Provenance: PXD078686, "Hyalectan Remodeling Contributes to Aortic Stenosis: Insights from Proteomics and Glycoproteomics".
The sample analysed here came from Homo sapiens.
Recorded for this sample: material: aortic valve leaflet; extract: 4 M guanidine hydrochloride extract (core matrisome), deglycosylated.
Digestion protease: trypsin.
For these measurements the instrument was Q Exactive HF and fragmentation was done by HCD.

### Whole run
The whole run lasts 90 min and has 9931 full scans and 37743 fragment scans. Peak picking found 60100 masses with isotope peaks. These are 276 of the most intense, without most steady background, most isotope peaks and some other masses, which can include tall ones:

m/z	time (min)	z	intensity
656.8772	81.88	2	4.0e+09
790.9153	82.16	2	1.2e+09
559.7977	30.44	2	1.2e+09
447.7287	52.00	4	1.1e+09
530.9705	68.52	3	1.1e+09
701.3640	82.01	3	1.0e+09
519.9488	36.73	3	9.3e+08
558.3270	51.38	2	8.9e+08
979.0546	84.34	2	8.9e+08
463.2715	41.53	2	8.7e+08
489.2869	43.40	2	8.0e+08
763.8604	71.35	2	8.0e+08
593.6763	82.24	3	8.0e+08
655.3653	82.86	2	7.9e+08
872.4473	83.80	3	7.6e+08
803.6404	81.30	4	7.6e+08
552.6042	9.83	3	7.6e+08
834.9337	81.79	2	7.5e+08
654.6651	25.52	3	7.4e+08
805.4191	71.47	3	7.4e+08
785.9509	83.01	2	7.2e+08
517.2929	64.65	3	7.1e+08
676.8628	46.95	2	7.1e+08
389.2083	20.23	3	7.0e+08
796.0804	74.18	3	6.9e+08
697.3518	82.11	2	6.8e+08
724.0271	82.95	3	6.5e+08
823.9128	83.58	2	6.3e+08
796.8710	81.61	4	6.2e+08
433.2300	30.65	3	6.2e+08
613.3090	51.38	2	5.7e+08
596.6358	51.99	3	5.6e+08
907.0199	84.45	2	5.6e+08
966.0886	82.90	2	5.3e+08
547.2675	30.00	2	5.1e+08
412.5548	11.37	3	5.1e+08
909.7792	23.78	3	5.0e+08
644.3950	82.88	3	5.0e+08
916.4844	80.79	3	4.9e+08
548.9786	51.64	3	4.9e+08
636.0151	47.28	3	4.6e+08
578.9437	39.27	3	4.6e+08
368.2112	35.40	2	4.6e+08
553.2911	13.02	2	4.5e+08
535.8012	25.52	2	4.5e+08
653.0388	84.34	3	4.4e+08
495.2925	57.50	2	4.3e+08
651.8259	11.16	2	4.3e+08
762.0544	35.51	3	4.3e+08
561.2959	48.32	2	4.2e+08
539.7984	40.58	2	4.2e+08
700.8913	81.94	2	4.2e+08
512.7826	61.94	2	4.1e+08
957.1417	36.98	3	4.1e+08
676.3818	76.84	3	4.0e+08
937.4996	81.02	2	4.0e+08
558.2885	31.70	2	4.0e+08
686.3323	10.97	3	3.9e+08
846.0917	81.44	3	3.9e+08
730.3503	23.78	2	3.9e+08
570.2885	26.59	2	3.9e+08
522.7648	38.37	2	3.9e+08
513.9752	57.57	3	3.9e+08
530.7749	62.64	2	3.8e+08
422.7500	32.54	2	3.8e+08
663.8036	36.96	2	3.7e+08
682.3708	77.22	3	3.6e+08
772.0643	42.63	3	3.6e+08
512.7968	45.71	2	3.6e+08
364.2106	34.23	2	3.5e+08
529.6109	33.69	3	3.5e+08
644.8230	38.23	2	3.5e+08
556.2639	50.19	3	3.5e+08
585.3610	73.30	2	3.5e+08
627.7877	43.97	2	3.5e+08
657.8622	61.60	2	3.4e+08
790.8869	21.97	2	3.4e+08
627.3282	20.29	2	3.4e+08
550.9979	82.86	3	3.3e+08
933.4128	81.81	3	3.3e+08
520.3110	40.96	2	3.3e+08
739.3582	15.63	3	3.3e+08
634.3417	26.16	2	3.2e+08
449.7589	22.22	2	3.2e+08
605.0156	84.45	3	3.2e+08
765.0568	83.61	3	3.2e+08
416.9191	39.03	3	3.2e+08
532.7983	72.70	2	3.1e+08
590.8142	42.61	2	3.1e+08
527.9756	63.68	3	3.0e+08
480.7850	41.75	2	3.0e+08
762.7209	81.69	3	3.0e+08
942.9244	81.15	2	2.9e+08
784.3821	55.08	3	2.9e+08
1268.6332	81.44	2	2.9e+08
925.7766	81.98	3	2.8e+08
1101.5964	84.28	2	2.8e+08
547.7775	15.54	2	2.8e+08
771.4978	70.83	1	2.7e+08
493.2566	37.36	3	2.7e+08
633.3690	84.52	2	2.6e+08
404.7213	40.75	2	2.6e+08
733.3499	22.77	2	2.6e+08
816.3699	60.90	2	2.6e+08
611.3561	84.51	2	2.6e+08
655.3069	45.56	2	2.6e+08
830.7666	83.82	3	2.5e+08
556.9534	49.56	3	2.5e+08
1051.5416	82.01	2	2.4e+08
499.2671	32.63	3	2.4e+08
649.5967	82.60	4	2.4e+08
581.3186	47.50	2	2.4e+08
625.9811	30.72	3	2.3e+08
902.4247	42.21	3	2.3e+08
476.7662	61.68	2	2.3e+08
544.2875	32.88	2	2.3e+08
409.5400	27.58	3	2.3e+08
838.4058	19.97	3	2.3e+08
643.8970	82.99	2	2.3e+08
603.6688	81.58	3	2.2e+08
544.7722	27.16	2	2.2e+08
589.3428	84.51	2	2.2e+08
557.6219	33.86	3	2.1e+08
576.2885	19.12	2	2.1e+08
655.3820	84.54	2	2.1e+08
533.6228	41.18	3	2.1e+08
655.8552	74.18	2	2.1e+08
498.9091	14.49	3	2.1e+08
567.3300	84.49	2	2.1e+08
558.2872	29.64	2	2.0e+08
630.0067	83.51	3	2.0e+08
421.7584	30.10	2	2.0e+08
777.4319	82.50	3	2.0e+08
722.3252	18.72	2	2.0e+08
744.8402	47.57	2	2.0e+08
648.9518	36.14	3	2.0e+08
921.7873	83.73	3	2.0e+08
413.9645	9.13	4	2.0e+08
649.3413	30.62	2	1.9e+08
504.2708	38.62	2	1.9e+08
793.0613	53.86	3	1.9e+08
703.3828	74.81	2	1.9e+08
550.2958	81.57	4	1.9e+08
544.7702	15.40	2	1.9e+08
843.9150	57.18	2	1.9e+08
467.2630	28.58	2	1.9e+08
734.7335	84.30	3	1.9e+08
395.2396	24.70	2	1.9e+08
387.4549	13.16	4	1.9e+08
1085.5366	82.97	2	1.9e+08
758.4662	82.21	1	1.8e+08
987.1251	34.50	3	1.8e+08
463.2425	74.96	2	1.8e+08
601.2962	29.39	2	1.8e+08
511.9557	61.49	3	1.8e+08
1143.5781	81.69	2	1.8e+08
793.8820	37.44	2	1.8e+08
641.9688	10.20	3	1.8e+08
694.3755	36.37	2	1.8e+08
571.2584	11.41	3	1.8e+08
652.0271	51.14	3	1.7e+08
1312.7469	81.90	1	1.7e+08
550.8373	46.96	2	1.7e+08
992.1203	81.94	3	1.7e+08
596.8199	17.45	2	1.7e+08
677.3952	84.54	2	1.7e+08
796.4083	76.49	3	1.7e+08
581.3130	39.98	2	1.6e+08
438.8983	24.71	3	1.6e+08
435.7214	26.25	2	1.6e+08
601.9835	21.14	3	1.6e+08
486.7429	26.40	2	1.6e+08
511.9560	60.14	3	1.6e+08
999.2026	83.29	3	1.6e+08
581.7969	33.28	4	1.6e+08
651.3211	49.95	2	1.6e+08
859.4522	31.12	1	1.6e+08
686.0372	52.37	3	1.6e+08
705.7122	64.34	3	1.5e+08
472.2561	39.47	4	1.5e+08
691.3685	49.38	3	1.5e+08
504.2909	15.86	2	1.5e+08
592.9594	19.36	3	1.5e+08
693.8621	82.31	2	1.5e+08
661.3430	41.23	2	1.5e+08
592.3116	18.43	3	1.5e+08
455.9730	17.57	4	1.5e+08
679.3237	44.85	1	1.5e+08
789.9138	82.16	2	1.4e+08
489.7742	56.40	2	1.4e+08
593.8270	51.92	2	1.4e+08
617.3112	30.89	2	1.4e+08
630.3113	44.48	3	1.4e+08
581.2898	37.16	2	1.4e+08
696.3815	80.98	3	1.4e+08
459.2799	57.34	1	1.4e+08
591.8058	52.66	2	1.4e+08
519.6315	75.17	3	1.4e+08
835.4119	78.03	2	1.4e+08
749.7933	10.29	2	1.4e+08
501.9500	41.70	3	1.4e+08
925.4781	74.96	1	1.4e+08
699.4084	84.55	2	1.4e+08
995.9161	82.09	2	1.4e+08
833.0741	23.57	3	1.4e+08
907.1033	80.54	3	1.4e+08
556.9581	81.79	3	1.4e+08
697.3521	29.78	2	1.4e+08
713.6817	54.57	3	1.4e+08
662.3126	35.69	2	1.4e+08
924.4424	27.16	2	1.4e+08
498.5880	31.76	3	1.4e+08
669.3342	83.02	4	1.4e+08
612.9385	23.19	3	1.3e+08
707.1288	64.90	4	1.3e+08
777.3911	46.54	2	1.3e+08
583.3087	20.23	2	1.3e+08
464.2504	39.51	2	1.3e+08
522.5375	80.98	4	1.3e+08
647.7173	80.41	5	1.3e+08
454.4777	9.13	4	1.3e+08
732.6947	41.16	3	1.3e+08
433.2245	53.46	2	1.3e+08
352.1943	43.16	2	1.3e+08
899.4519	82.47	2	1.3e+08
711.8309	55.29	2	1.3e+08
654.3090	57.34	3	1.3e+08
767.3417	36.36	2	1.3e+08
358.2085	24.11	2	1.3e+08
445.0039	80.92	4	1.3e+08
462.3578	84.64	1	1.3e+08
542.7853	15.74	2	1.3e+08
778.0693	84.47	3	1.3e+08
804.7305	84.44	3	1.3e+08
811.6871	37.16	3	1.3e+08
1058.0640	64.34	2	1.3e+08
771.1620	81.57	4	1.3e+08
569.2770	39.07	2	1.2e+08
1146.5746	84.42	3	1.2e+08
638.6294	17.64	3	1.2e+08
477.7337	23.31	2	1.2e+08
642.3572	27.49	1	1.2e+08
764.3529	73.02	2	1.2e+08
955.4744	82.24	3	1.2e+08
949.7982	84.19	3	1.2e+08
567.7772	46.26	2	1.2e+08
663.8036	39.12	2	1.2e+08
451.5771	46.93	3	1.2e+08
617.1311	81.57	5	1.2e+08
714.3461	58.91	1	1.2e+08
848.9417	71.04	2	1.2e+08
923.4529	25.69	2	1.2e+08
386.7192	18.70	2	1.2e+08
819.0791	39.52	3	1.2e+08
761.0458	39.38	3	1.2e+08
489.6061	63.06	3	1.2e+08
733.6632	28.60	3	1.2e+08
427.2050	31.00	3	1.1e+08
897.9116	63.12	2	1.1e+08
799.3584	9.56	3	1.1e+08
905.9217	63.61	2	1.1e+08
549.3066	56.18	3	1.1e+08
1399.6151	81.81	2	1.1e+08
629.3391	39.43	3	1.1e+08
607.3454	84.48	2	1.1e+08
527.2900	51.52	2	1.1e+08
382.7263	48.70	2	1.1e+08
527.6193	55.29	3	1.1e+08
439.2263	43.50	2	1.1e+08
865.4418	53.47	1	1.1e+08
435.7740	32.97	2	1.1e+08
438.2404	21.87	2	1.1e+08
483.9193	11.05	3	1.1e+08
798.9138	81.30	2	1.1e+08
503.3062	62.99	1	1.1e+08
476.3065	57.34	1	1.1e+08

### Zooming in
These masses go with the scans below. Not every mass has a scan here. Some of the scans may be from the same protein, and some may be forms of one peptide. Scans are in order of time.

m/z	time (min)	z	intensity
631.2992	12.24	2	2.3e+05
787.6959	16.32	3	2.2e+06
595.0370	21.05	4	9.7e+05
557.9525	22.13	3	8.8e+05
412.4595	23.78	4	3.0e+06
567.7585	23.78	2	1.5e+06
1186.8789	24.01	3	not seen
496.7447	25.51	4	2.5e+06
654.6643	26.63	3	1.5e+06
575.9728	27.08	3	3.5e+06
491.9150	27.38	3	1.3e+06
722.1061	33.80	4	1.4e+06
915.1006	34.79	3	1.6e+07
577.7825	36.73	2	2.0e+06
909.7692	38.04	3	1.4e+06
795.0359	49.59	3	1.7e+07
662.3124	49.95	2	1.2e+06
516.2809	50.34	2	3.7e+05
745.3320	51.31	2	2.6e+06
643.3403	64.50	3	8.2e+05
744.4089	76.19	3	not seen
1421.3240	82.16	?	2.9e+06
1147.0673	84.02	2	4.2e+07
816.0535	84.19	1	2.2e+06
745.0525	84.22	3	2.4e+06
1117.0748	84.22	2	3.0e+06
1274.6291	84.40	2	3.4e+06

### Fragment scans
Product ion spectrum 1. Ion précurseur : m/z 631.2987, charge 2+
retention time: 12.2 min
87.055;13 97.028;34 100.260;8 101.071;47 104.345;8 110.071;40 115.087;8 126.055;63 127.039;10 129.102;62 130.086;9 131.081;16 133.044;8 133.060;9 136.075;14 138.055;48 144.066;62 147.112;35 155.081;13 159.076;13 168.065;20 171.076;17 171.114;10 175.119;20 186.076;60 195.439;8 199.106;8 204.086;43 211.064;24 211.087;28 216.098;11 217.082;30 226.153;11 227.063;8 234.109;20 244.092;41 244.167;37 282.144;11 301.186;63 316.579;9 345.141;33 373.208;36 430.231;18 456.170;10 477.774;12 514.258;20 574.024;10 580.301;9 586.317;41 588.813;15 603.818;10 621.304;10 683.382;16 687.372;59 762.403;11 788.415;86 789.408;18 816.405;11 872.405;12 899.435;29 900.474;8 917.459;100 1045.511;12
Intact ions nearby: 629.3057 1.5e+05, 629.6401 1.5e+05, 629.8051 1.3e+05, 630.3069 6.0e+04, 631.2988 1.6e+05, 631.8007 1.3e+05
Interpretation: TDQETTGVEGPK (99%)
Annotated peaks: 147.112 = y1; 244.167 = y2; 301.186 = y3; 430.231 = y4; 586.317 = y6; 687.372 = y7; 788.415 = y8; 917.459 = y9; 1045.511 = y10; 217.082 = b2; 345.141 = b3; 129.102 = y1-H2O; 130.086 = y1-NH3; 226.153 = y2-H2O; 899.435 = y9-H2O; 514.258 = y10-H2O++; 456.170 = b4-H2O; 101.071 = imm Q

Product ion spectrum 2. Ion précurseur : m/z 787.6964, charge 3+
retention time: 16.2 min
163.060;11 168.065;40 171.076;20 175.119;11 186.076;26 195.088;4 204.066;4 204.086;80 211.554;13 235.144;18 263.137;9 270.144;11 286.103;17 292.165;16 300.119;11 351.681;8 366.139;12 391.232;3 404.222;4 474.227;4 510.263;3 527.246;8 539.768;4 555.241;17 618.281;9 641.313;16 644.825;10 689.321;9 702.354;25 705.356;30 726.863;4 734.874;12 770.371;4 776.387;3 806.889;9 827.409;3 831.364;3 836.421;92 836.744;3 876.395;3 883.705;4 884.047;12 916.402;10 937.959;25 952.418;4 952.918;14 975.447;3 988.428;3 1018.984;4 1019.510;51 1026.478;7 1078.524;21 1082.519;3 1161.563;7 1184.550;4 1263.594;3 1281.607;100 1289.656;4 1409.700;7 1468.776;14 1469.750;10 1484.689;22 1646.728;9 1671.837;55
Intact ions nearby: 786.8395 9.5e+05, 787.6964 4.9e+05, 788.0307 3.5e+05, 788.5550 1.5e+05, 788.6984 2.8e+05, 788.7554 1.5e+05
Interpretation: VYKPSAGN(HexNAc2Hex3)NSLYR (90%)
Annotated peaks: 175.119 = y1; 1078.524 = y10; 539.768 = y10++; 263.137 = b2; 391.232 = b3; 235.144 = a2; 168.065 = ox HexNAc-2H2O; 186.076 = ox HexNAc-H2O; 204.086 = ox HexNAc; 366.139 = ox HexHexNAc; 734.874 = Y0++; 836.421 = Y1++; 937.959 = Y2++; 1018.984 = Y3++; 1468.776 = Y0; 1671.837 = Y1; 292.165 = int YK

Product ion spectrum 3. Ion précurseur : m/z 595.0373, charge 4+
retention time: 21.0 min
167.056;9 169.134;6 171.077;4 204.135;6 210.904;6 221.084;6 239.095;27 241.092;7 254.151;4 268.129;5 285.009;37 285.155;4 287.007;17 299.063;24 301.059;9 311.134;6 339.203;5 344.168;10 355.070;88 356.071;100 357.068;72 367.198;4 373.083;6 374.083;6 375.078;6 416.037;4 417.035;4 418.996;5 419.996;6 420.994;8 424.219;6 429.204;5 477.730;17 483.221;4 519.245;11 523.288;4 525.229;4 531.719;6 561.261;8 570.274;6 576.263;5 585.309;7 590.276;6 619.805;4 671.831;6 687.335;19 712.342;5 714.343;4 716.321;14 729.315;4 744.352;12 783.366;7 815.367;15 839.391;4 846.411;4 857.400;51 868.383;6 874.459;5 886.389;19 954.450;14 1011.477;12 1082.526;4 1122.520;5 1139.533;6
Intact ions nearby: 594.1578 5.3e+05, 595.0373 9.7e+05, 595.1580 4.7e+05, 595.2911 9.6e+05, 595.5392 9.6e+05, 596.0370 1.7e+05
Interpretation: GDTGAKGEP(ox)GPVGVQGPP(ox)GPAGEEGK (75%); another sequence or form (25%)
Annotated peaks: 204.135 = y2; 519.245 = y5; 590.276 = y6; 687.335 = y7; 344.168 = y7++; 744.352 = y8; 857.400 = y9; 429.204 = y9++; 954.450 = y10; 477.730 = y10++; 1011.477 = y11; 716.321 = b8; 886.389 = b10; 1082.526 = b12; 1139.533 = b13; 570.274 = b13++; 619.805 = b14++; 712.342 = b16++; 839.391 = y9-H2O; 868.383 = b10-H2O; 483.221 = b11-H2O++; 1122.520 = b13-NH3; 561.261 = b13-H2O++; 254.151 = int GPV; 268.129 = int P(ox)GP; 285.155 = int GVQ; 367.198 = int P(ox)GPV; 424.219 = int P(ox)GPVG; 523.288 = int P(ox)GPVGV; 525.229 = int P(ox)GPAGE

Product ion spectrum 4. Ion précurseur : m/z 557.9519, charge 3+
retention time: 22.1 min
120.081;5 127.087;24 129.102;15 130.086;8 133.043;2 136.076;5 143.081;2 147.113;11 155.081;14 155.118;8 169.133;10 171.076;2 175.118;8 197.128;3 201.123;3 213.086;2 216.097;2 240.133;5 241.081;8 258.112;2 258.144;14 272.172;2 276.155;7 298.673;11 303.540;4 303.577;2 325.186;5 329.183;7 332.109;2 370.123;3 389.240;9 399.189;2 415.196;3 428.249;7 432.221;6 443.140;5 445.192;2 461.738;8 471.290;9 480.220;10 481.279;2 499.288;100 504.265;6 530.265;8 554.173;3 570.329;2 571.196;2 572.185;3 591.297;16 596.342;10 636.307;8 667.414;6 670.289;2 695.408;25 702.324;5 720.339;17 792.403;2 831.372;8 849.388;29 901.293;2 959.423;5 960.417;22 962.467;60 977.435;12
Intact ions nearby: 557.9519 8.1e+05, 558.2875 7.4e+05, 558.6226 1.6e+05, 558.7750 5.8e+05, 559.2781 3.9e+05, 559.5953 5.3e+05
Interpretation: KEAVAPVQEESDLEK (99%)
Annotated peaks: 147.113 = y1; 276.155 = y2; 389.240 = y3; 504.265 = y4; 591.297 = y5; 720.339 = y6; 849.388 = y7; 977.435 = y8; 258.144 = b2; 329.183 = b3; 428.249 = b4; 499.288 = b5; 596.342 = b6; 298.673 = b6++; 695.408 = b7; 129.102 = y1-H2O; 130.086 = y1-NH3; 702.324 = y6-H2O; 831.372 = y7-H2O; 959.423 = y8-H2O; 960.417 = y8-NH3; 480.220 = y8-H2O++; 240.133 = b2-H2O; 481.279 = b5-H2O; 471.290 = a5; 667.414 = a7; 169.133 = int PV-CO; 197.128 = int PV; 325.186 = int PVQ; 332.109 = int ESD; 445.192 = int ESDL

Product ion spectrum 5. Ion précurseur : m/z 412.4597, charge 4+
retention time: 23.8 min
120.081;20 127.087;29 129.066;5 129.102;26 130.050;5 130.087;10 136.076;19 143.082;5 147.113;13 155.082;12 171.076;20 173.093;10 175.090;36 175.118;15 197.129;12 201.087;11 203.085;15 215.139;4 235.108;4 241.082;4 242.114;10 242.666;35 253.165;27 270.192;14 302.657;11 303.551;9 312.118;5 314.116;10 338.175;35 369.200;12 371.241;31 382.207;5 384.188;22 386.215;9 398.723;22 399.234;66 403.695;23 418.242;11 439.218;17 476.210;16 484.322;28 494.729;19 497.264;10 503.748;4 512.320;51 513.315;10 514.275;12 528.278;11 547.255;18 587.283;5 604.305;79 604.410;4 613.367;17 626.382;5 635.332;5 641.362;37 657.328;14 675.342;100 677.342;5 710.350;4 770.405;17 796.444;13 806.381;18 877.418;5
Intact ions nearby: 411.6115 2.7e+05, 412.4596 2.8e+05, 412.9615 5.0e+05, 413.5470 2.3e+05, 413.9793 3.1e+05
Interpretation: IRELEEAMAGERDK (99%)
Annotated peaks: 147.113 = y1; 418.242 = y3; 604.305 = y5; 302.657 = y5++; 675.342 = y6; 338.175 = y6++; 806.381 = y7; 403.695 = y7++; 877.418 = y8; 439.218 = y8++; 384.188 = y13++++; 270.192 = b2; 399.234 = b3; 512.320 = b4; 641.362 = b5; 770.405 = b6; 129.102 = y1-H2O; 130.087 = y1-NH3; 587.283 = y5-NH3; 657.328 = y6-H2O; 494.729 = y9-H2O++; 253.165 = b2-NH3; 127.087 = b2-NH3++; 382.207 = b3-NH3; 371.241 = a3; 484.322 = a4; 613.367 = a5; 129.066 = int AG; 173.093 = int EA-CO; 175.090 = int AM-CO; 201.087 = int EA; 203.085 = int AM; 528.278 = int RELE

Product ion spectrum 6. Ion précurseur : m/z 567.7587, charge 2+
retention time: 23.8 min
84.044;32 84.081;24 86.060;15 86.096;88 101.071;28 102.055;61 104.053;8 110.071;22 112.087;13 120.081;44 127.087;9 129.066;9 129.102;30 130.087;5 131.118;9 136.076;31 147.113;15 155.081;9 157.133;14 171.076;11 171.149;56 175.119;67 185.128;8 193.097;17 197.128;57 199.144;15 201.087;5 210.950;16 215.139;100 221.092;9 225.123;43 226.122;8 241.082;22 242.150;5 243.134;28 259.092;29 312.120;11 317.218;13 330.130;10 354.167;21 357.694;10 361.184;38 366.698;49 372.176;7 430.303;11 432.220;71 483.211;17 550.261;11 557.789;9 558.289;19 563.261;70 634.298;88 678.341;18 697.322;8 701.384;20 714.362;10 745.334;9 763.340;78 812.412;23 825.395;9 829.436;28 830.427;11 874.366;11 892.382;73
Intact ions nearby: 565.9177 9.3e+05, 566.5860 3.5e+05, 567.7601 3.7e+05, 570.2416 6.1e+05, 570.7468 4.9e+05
Interpretation: ELEEAMAGER (99%)
Annotated peaks: 175.119 = y1; 361.184 = y3; 432.220 = y4; 563.261 = y5; 634.298 = y6; 763.340 = y7; 892.382 = y8; 243.134 = b2; 372.176 = b3; 745.334 = y7-H2O; 874.366 = y8-H2O; 225.123 = b2-H2O; 354.167 = b3-H2O; 483.211 = b4-H2O; 102.055 = a1; 215.139 = a2; 101.071 = int AG-CO; 129.066 = int AG; 201.087 = int EA; 241.082 = int EE-H2O; 259.092 = int EE; 312.120 = int EEA-H2O; 330.130 = int EEA; 84.044 = imm E-H2O; 86.096 = imm L/I; 104.053 = imm M; 112.087 = imm R-NH3

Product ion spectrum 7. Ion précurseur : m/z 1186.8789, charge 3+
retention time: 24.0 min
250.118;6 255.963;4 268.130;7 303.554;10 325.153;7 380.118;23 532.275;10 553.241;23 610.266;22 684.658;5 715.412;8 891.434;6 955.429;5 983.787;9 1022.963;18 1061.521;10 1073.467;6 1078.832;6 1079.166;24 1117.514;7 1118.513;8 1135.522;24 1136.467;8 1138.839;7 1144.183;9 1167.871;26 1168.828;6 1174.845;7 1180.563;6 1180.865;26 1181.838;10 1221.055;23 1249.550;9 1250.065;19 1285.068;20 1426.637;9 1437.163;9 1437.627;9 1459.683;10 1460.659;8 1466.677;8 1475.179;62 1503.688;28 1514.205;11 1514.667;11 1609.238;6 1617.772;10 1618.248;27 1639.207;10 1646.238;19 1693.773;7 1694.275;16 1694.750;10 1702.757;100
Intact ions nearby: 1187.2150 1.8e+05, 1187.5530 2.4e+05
Interpretation: GPP(ox)GPMGPP(ox)GLAGPP(ox)GESGREGAP(ox)GAEGSP(ox)GRDGSP(ox)GAK (35%); another sequence or form (65%)
Annotated peaks: 532.275 = y6; 1117.514 = y12; 1022.963 = y22++; 1221.055 = y26++; 1249.550 = y27++; 1285.068 = y28++; 1426.637 = y31++; 1475.179 = y32++; 1503.688 = y33++; 1646.238 = y36++; 1702.757 = y37++; 1135.522 = y37+++; 1167.871 = y38+++; 268.130 = b3; 325.153 = b4; 553.241 = b6; 610.266 = b7; 1061.521 = b12; 1118.513 = b13; 1514.667 = b17; 1250.065 = b28++; 1514.205 = b33++; 1466.677 = y32-NH3++; 1609.238 = y35-NH3++; 1693.773 = y37-H2O++; 1694.275 = y37-NH3++; 250.118 = b3-H2O; 1180.865 = prec-H2O+++

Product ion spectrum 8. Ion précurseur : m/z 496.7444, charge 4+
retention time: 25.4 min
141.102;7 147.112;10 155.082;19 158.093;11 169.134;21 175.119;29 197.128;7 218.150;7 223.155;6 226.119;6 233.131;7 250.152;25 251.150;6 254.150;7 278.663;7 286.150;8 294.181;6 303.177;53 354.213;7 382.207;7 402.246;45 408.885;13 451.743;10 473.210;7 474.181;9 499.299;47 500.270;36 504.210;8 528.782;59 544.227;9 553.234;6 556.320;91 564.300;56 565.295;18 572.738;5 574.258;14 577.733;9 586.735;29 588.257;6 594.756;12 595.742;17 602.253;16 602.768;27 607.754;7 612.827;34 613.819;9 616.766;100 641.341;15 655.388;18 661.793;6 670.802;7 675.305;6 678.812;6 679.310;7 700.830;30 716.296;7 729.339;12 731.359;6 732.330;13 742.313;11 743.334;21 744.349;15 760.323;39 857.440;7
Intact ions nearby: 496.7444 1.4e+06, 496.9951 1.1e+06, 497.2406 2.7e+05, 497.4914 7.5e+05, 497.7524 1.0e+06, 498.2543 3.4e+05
Interpretation: no confident match

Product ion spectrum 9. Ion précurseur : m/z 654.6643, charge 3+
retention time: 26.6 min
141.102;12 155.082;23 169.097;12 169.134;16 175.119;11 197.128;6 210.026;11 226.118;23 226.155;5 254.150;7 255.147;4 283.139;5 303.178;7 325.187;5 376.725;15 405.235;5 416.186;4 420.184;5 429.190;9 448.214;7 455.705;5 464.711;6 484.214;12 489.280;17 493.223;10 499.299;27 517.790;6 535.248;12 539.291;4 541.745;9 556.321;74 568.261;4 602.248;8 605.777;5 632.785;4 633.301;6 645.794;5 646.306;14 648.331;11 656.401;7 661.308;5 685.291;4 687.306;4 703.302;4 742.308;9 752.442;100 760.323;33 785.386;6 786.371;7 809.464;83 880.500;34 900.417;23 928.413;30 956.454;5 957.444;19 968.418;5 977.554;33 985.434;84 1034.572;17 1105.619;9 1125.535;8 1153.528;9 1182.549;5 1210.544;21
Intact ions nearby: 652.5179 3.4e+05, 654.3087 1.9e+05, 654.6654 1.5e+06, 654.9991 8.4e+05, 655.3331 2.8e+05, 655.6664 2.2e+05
Interpretation: SGDRGETGPAGPAGPVGPVGAR (99%)
Annotated peaks: 175.119 = y1; 303.178 = y3; 499.299 = y5; 556.321 = y6; 752.442 = y8; 376.725 = y8++; 809.464 = y9; 405.235 = y9++; 880.500 = y10; 977.554 = y11; 489.280 = y11++; 1034.572 = y12; 517.790 = y12++; 1105.619 = y13; 416.186 = b4; 602.248 = b6; 703.302 = b7; 760.323 = b8; 429.190 = b9++; 928.413 = b10; 464.711 = b10++; 985.434 = b11; 493.223 = b11++; 541.745 = b12++; 1153.528 = b13; 1210.544 = b14; 605.777 = b14++; 539.291 = y6-NH3; 685.291 = b7-H2O; 742.308 = b8-H2O; 420.184 = b9-H2O++; 455.705 = b10-H2O++; 484.214 = b11-H2O++; 568.261 = b13-H2O++; 645.794 = b15-NH3++; 900.417 = a10; 957.444 = a11; 1125.535 = a13; 1182.549 = a14; 141.102 = int PA-CO; 155.082 = int GP; 169.097 = int PA; 169.134 = int PV-CO; 197.128 = int PV; 226.118 = int GPA; 254.150 = int GPV; 283.139 = int GPAG; 325.187 = int AGPV

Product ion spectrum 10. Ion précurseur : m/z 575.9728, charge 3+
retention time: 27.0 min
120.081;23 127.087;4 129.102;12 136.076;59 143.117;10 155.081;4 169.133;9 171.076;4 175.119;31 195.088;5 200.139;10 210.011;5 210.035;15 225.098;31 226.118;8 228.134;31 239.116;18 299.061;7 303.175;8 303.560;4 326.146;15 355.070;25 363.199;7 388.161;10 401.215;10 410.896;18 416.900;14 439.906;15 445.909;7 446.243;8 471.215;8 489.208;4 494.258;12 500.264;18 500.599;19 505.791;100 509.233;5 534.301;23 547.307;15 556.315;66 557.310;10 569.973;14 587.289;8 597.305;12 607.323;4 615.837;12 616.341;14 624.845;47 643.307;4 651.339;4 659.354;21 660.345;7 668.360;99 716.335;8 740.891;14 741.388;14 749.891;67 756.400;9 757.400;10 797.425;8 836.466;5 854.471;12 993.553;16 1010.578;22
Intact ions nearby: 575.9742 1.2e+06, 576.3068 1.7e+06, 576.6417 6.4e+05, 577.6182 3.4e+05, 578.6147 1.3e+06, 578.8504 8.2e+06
Interpretation: GGIYSHTPVSLGRPER (99%)
Annotated peaks: 175.119 = y1; 401.215 = y3; 557.310 = y4; 1010.578 = y9; 505.791 = y9++; 556.315 = y10++; 624.845 = y11++; 668.360 = y12++; 749.891 = y13++; 500.264 = y13+++; 228.134 = b3; 716.335 = b7; 597.305 = y5-NH3; 797.425 = y7-NH3; 993.553 = y9-NH3; 547.307 = y10-H2O++; 615.837 = y11-H2O++; 659.354 = y12-H2O++; 740.891 = y13-H2O++; 200.139 = a3; 569.973 = prec-H2O+++; 225.098 = int SH; 239.116 = int HT; 326.146 = int SHT; 388.161 = int YSH; 489.208 = int YSHT; 136.076 = imm Y; 500.599 = y13+++ iso1; 616.341 = y11-H2O++ iso1; 741.388 = y13-H2O++ iso1

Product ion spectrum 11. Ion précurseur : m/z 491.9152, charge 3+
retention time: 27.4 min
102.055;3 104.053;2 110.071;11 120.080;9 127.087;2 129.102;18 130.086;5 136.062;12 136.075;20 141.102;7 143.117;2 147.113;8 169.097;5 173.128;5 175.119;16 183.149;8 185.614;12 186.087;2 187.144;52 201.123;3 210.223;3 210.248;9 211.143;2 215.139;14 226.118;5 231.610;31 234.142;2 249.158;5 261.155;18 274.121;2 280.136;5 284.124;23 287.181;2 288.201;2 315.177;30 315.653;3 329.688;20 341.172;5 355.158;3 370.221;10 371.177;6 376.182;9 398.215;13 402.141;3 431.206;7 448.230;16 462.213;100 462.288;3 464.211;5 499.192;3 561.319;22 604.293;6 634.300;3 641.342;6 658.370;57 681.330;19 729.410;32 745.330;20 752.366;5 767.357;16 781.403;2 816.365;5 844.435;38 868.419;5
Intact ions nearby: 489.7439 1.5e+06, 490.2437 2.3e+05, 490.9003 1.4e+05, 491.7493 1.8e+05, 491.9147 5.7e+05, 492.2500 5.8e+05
Interpretation: RSAM(ox)PADAPLC(cam)LR (99%)
Annotated peaks: 175.119 = y1; 288.201 = y2; 448.230 = y3; 561.319 = y4; 658.370 = y5; 329.688 = y5++; 729.410 = y6; 844.435 = y7; 315.177 = b3; 462.213 = b4; 231.610 = b4++; 280.136 = b5++; 315.653 = b6++; 745.330 = b7; 816.365 = b8; 431.206 = y3-NH3; 641.342 = y5-NH3; 398.215 = b4-CH4SO; 681.330 = b7-CH4SO; 752.366 = b8-CH4SO; 287.181 = a3; 141.102 = int PA-CO; 169.097 = int PA; 183.149 = int PL-CO; 211.143 = int PL; 274.121 = int LC(cam); 284.124 = int PAD; 355.158 = int PADA; 371.177 = int PLC(cam); 104.053 = imm M

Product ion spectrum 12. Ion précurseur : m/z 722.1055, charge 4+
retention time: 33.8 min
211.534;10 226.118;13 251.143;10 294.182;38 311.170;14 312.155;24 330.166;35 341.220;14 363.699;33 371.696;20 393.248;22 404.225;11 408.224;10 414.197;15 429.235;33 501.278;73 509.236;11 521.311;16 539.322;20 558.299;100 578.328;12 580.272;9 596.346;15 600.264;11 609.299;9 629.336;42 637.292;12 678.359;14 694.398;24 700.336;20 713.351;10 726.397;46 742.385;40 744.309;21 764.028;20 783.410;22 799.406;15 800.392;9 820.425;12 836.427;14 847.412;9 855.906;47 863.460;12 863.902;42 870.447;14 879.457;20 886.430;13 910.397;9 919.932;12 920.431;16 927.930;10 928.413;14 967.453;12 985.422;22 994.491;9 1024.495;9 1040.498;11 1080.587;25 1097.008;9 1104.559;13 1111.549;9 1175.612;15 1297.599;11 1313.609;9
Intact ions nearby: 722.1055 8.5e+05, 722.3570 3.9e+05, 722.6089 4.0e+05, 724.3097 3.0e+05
Interpretation: no peptide assigned

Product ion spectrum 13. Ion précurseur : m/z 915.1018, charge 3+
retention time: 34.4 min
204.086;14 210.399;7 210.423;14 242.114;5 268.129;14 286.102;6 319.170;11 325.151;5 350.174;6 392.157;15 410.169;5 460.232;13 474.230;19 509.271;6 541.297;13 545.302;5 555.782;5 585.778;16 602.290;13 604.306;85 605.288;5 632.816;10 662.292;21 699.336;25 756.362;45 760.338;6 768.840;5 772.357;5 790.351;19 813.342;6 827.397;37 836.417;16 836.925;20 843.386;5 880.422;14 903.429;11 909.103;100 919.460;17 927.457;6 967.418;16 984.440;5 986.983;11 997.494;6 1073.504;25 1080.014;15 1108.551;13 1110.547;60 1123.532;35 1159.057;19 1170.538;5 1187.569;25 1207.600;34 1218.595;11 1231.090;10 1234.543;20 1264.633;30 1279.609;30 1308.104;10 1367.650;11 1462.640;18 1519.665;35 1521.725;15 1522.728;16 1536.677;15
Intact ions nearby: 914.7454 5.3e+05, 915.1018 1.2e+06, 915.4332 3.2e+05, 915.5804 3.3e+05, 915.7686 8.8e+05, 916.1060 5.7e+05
Interpretation: QGPSGASGERGPP(ox)GPMGPP(ox)GLAGPPGESGR (70%); another sequence or form (30%)
Annotated peaks: 319.170 = y3; 602.290 = y6; 699.336 = y7; 350.174 = y7++; 756.362 = y8; 827.397 = y9; 997.494 = y11; 1110.547 = y12; 555.782 = y12++; 1207.600 = y13; 604.306 = y13++; 1264.633 = y14; 632.816 = y14++; 880.422 = y19++; 986.983 = y21++; 1080.014 = y23++; 1123.532 = y24++; 1159.057 = y25++; 1187.569 = y26++; 1231.090 = y27++; 1279.609 = y28++; 1308.104 = y29++; 984.440 = b11; 1536.677 = b17; 768.840 = b17++; 410.169 = b5-NH3; 967.418 = b11-NH3; 1234.543 = b14-NH3; 1462.640 = b16-NH3; 1519.665 = b17-NH3; 760.338 = b17-NH3++; 909.103 = prec-H2O+++; 242.114 = int GPS; 268.129 = int GPP(ox); 325.151 = int GPP(ox)G; 509.271 = int PP(ox)GLAG

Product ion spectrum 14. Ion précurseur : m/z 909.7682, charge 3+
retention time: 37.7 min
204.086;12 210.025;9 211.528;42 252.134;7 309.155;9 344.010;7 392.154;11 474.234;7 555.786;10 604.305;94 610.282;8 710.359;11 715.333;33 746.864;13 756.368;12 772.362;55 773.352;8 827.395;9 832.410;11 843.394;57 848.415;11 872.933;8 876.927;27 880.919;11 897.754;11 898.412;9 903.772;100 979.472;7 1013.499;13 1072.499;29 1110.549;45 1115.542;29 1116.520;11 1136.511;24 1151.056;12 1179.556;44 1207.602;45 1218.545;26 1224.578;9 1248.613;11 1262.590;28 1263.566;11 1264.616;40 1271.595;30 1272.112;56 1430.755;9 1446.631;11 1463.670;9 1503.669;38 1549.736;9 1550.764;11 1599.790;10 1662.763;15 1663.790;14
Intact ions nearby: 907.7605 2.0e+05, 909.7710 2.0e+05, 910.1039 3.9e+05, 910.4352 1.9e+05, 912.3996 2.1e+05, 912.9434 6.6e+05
Interpretation: QGPSGASGERGPPGPMGPPGLAGPP(ox)GESGR (35%); another sequence or form (65%)
Annotated peaks: 715.333 = y7; 772.362 = y8; 843.394 = y9; 1013.499 = y11; 1110.549 = y12; 555.786 = y12++; 1207.602 = y13; 604.305 = y13++; 1264.616 = y14; 746.864 = y16++; 1549.736 = y17; 1115.542 = y24++; 1151.056 = y25++; 1179.556 = y26++; 1271.595 = y28++; 1463.670 = b16; 1262.590 = y28-H2O++; 1218.545 = b14-NH3; 1446.631 = b16-NH3; 1503.669 = b17-NH3; 903.772 = prec-H2O+++; 252.134 = int GPP; 309.155 = int GPPG

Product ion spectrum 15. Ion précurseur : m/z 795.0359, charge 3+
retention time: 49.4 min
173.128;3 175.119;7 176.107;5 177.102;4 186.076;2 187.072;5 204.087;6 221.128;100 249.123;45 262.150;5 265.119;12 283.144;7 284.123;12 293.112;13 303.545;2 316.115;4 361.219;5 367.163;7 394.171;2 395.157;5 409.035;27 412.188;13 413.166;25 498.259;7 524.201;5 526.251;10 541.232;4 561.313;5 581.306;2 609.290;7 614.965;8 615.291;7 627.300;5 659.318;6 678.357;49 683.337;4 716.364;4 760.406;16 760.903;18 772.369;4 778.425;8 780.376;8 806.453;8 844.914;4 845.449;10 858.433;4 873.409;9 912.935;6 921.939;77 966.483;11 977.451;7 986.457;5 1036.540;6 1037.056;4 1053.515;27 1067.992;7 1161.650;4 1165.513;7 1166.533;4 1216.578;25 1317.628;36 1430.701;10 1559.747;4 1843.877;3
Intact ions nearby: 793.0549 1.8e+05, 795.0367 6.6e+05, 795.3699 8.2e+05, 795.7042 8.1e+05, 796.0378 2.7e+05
Interpretation: TFYEPGEEITYSC(cam)KPGYVSR (99%)
Annotated peaks: 175.119 = y1; 262.150 = y2; 361.219 = y3; 581.306 = y5; 678.357 = y6; 806.453 = y7; 966.483 = y8; 1053.515 = y9; 1216.578 = y10; 1317.628 = y11; 659.318 = y11++; 1430.701 = y12; 1559.747 = y13; 780.376 = y13++; 873.409 = y15++; 921.939 = y16++; 986.457 = y17++; 1067.992 = y18++; 249.123 = b2; 412.188 = b3; 541.232 = b4; 912.935 = y16-H2O++; 977.451 = y17-H2O++; 394.171 = b3-H2O; 221.128 = a2; 187.072 = int GE; 265.119 = int TY; 284.123 = int EPG; 293.112 = int YE; 316.115 = int GEE; 413.166 = int EPGE; 526.251 = int PGEEI; 627.300 = int PGEEIT

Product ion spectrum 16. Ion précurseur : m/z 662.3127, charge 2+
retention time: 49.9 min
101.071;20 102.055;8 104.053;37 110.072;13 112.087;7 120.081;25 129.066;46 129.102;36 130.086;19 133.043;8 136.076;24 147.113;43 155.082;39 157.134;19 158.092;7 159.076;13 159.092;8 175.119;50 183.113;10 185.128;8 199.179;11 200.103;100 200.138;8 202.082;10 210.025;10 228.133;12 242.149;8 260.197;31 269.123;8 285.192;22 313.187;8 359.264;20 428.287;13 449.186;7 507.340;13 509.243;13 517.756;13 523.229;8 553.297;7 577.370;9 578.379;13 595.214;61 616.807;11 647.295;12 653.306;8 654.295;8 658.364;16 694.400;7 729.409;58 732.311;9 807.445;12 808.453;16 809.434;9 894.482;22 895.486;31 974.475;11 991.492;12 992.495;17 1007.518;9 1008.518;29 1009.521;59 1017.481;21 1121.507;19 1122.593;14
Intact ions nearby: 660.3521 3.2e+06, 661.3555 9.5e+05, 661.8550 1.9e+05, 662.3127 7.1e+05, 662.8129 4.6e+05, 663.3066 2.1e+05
Interpretation: SAMPADAPLC(cam)LR with a sodium ion in place of a proton (+21.982 Da); the site is not settled (40%); another sequence or form (60%)
Annotated peaks: 175.119 = y1; 658.364 = y5; 729.409 = y6; 517.756 = y9++; 159.076 = b2; 595.214 = b6; 158.092 = y1-NH3; 1017.481 = y9-NH3; 509.243 = y9-NH3++; 653.306 = prec-H2O++; 104.053 = imm M; 112.087 = imm R-NH3; 133.043 = imm C(cam)

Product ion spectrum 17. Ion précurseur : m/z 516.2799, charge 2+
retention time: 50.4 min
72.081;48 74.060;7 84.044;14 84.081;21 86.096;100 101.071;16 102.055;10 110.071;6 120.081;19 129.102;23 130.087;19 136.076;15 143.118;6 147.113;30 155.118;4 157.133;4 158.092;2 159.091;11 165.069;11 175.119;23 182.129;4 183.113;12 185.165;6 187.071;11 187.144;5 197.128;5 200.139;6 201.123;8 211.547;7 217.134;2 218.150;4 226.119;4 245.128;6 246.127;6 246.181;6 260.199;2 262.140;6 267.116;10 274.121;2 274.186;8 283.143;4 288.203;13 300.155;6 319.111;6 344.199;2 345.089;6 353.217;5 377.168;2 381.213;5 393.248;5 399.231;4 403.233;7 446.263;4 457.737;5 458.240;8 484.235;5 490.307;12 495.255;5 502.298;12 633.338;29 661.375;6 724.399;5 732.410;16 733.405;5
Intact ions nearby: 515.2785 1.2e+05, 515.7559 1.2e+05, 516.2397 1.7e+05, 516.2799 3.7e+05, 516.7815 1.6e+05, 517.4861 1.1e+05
Interpretation: EGLVMVEVR (99%)
Annotated peaks: 175.119 = y1; 274.186 = y2; 403.233 = y3; 502.298 = y4; 633.338 = y5; 732.410 = y6; 187.071 = b2; 300.155 = b3; 399.231 = b4; 158.092 = y1-NH3; 381.213 = b4-H2O; 102.055 = a1; 344.199 = int LVM; 72.081 = imm V; 84.044 = imm E-H2O; 86.096 = imm L/I

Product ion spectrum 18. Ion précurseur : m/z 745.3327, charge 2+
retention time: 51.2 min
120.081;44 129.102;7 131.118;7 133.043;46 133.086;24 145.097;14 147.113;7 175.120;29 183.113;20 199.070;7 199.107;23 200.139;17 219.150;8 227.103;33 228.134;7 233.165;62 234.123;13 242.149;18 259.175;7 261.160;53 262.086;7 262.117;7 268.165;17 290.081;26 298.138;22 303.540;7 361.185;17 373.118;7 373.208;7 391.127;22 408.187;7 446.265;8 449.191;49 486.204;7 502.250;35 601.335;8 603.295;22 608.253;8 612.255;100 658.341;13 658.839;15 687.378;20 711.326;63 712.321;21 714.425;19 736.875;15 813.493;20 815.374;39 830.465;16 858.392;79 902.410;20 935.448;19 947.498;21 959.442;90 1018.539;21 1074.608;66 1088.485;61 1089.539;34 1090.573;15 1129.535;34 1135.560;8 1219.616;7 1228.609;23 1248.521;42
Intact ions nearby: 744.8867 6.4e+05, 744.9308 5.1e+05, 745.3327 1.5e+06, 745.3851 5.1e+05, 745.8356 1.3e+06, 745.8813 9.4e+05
Interpretation: not identified

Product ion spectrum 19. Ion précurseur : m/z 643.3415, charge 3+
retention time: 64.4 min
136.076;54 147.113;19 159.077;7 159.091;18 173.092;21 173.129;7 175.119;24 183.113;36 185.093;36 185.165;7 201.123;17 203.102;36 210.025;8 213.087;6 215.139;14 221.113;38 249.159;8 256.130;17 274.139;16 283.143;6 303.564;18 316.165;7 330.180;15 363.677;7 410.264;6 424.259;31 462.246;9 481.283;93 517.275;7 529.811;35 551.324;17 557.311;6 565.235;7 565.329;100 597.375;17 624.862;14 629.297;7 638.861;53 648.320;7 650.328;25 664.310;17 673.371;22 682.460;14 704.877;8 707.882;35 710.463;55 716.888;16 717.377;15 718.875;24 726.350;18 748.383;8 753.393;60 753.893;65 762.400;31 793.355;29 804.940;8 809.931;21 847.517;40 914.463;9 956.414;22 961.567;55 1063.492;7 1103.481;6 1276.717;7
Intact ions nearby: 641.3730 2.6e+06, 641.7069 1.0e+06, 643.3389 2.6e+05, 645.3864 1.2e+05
Interpretation: VRVELLHNPAFC(cam)SLATT (99%)
Annotated peaks: 221.113 = y2; 597.375 = b5; 710.463 = b6; 847.517 = b7; 424.259 = b7++; 961.567 = b8; 481.283 = b8++; 529.811 = b9++; 565.329 = b10++; 1276.717 = b11; 638.861 = b11++; 718.875 = b12++; 762.400 = b13++; 203.102 = y2-H2O; 274.139 = y3-H2O; 1063.492 = y10-H2O; 753.393 = b13-H2O++; 753.893 = b13-NH3++; 809.931 = b14-H2O++; 682.460 = a6; 173.092 = int AT; 173.129 = int SL-CO; 183.113 = int SL-H2O; 201.123 = int SL; 316.165 = int PAF; 462.246 = int LHNP

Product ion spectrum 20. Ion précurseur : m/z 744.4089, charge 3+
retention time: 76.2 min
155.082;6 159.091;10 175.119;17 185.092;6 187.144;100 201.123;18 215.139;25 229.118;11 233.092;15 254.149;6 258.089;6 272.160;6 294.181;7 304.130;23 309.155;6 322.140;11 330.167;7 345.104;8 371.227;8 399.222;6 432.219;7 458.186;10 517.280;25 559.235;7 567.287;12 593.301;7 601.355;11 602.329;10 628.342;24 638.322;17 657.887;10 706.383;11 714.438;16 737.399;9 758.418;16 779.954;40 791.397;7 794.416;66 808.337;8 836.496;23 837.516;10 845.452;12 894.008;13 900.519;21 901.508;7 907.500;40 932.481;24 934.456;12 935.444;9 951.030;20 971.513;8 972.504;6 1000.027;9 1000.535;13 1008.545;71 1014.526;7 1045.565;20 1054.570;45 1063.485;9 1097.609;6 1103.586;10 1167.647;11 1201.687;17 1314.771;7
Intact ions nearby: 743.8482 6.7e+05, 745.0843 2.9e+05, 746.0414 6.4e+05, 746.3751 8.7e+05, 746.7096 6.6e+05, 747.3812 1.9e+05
Interpretation: GGPPPERQINLSNIRAGNLAR isolated at M+1 (35%); ISAVPANAFDSTPNLKGIFLR (10%); another sequence or form (55%)
Annotated peaks (top candidate): 175.119 = y1; 309.155 = b4; 932.481 = b9; 737.399 = b14++; 1054.570 = y10-NH3; 1167.647 = y11-NH3

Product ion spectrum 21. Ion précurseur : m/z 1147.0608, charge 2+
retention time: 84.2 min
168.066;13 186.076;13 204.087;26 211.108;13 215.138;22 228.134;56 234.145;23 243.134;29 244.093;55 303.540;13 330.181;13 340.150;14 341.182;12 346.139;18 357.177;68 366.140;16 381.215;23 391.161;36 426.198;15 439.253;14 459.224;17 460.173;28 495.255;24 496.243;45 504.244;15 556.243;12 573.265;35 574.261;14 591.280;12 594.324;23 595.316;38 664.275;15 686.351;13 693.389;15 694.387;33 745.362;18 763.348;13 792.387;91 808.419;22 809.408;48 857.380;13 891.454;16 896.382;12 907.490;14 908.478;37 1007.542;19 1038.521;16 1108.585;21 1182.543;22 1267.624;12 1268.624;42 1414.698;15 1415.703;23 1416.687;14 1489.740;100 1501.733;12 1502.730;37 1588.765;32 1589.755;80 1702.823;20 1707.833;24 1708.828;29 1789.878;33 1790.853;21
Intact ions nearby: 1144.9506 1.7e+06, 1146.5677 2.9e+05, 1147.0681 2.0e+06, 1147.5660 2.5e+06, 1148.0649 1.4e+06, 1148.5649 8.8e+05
Interpretation: INEFSISSFC(cam)TVVDVVN(deam)FSK (98%)
Annotated peaks: 234.145 = y2; 381.215 = y3; 496.243 = y4; 595.316 = y5; 694.387 = y6; 809.408 = y7; 908.478 = y8; 1007.542 = y9; 1108.585 = y10; 1268.624 = y11; 1415.703 = y12; 1502.730 = y13; 1589.755 = y14; 1702.823 = y15; 1789.878 = y16; 228.134 = b2; 357.177 = b3; 504.244 = b4; 591.280 = b5; 792.387 = y7-NH3; 891.454 = y8-NH3; 211.108 = b2-NH3; 340.150 = b3-NH3; 573.265 = b5-H2O; 574.261 = b5-NH3; 686.351 = b6-H2O; 244.093 = int NE; 391.161 = int NEF

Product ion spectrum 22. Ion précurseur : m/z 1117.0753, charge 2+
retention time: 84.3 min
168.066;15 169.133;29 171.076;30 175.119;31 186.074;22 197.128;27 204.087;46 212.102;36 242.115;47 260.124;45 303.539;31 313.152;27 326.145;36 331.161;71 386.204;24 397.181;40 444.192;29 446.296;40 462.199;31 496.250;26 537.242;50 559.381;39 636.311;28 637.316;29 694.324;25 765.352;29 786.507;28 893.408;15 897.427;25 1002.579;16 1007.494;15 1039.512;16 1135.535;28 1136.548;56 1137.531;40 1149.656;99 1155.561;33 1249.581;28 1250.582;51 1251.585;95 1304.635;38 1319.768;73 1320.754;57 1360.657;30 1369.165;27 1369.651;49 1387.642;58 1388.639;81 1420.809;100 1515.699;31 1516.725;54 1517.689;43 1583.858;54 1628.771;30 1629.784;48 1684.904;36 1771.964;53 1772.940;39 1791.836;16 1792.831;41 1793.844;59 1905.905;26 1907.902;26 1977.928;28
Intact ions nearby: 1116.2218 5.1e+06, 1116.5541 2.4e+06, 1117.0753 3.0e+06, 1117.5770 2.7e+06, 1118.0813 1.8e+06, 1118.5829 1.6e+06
Interpretation: STAAMSTYTGIFTDQVLSVLK (99%)
Annotated peaks: 446.296 = y4; 559.381 = y5; 786.507 = y7; 1002.579 = y9; 1149.656 = y10; 1319.768 = y12; 1420.809 = y13; 1583.858 = y14; 1684.904 = y15; 1771.964 = y16; 260.124 = b3; 331.161 = b4; 462.199 = b5; 171.076 = b2-H2O; 242.115 = b3-H2O; 313.152 = b4-H2O; 444.192 = b5-H2O

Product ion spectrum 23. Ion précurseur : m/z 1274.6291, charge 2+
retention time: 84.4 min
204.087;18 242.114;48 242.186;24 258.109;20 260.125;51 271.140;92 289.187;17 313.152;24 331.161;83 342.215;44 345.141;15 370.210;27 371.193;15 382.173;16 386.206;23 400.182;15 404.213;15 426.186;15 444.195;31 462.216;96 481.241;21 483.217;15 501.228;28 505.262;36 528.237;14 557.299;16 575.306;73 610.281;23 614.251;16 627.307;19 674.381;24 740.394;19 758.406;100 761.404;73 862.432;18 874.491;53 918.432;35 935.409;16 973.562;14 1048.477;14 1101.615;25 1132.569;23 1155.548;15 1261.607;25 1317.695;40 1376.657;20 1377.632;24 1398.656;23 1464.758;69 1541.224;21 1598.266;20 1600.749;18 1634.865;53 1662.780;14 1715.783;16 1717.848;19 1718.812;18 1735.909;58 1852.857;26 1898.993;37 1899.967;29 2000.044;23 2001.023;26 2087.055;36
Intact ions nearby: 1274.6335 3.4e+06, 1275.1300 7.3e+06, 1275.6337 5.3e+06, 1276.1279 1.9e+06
Relative to scan 22, this peptide measures about 315.11 Da heavier. Shared peaks include scan 22's b3 and b4. Shifted by that mass: that scan's y4 to 761.404 (y7 here), y5 to 874.491 (y8 here), y7 to 1101.615 (y10 here), y9 to 1317.695 (y12 here), y10 to 1464.758 (y13 here).
Interpretation: STAAMSTYTGIFTDQVLSVLKGEE (99%)
Annotated peaks: 462.216 = y4; 575.306 = y5; 674.381 = y6; 761.404 = y7; 874.491 = y8; 973.562 = y9; 1101.615 = y10; 1317.695 = y12; 1464.758 = y13; 1634.865 = y15; 1735.909 = y16; 1898.993 = y17; 2000.044 = y18; 260.125 = b3; 331.161 = b4; 2087.055 = b20; 557.299 = y5-H2O; 242.114 = b3-H2O; 313.152 = b4-H2O; 444.195 = b5-H2O; 242.186 = int LK; 345.141 = int TDQ

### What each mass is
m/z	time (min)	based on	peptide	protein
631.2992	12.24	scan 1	TDQETTGVEGPK	COL1A1
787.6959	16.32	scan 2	VYKPSAGN(HexNAc2Hex3)NSLYR	APOH
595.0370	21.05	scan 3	GDTGAKGEP(ox)GPVGVQGPP(ox)GPAGEEGK (uncertain)	COL1A1, if the peptide is right
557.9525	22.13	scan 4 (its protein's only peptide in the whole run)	KEAVAPVQEESDLEK	DYNC1I2 (rests on one peptide)
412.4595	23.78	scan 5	IRELEEAMAGERDK	LMNB2
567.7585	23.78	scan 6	ELEEAMAGER	LMNB2
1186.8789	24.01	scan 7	GPP(ox)GPMGPP(ox)GLAGPP(ox)GESGREGAP(ox)GAEGSP(ox)GRDGSP(ox)GAK (only a guess)	COL1A1, if the peptide is right
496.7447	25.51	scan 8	not assigned	-
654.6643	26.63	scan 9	SGDRGETGPAGPAGPVGPVGAR	COL1A1
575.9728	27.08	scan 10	GGIYSHTPVSLGRPER	TINAGL1
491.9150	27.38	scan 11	RSAM(ox)PADAPLC(cam)LR	FMOD
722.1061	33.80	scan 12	not assigned	-
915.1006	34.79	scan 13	QGPSGASGERGPP(ox)GPMGPP(ox)GLAGPPGESGR (uncertain)	COL1A1, if the peptide is right
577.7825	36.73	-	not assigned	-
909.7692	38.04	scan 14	QGPSGASGERGPPGPMGPPGLAGPP(ox)GESGR (only a guess)	COL1A1, if the peptide is right
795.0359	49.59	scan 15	TFYEPGEEITYSC(cam)KPGYVSR	APOH
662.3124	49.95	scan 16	SAMPADAPLC(cam)LR plus a sodium ion in place of a proton (+21.982 Da), site not determined (only a guess)	FMOD, if the peptide is right
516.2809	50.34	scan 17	EGLVMVEVR	SND1
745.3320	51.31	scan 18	not assigned	-
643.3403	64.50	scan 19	VRVELLHNPAFC(cam)SLATT	C3
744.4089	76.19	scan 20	GGPPPERQINLSNIRAGNLAR isolated at M+1 (only a guess)	SND1, if the peptide is right
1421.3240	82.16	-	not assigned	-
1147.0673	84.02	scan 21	INEFSISSFC(cam)TVVDVVN(deam)FSK	FMOD
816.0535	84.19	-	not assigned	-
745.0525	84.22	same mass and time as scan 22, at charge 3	STAAMSTYTGIFTDQVLSVLK	APOC2
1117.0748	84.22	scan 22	STAAMSTYTGIFTDQVLSVLK	APOC2
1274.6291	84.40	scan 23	STAAMSTYTGIFTDQVLSVLKGEE	APOC2

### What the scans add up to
- Scans 1 and 9: 2 peptides of Collagen alpha-1(I) chain (COL1A1, P02452). These scans cover residues 103-114 and 1063-1084 of its 1464 residues. Scans 3, 7, 13 and 14 may belong here too.
- Scans 2 and 15: 2 peptides of Beta-2-glycoprotein 1 (APOH, P02749). These scans cover residues 39-58 and 155-167 of its 345 residues.
- Scans 5 and 6: 2 peptides of Lamin-B2 (LMNB2, Q03252). These scans cover residues 335-348 of its 620 residues.
- Scans 11 and 21: 2 peptides of Fibromodulin (FMOD, Q06828). These scans cover residues 325-344 and 357-369 of its 376 residues. Scan 16 may belong here too.
- Scans 22 and 23: 2 peptides of Apolipoprotein C-II (APOC2, P02655). These scans cover residues 78-101 of its 101 residues.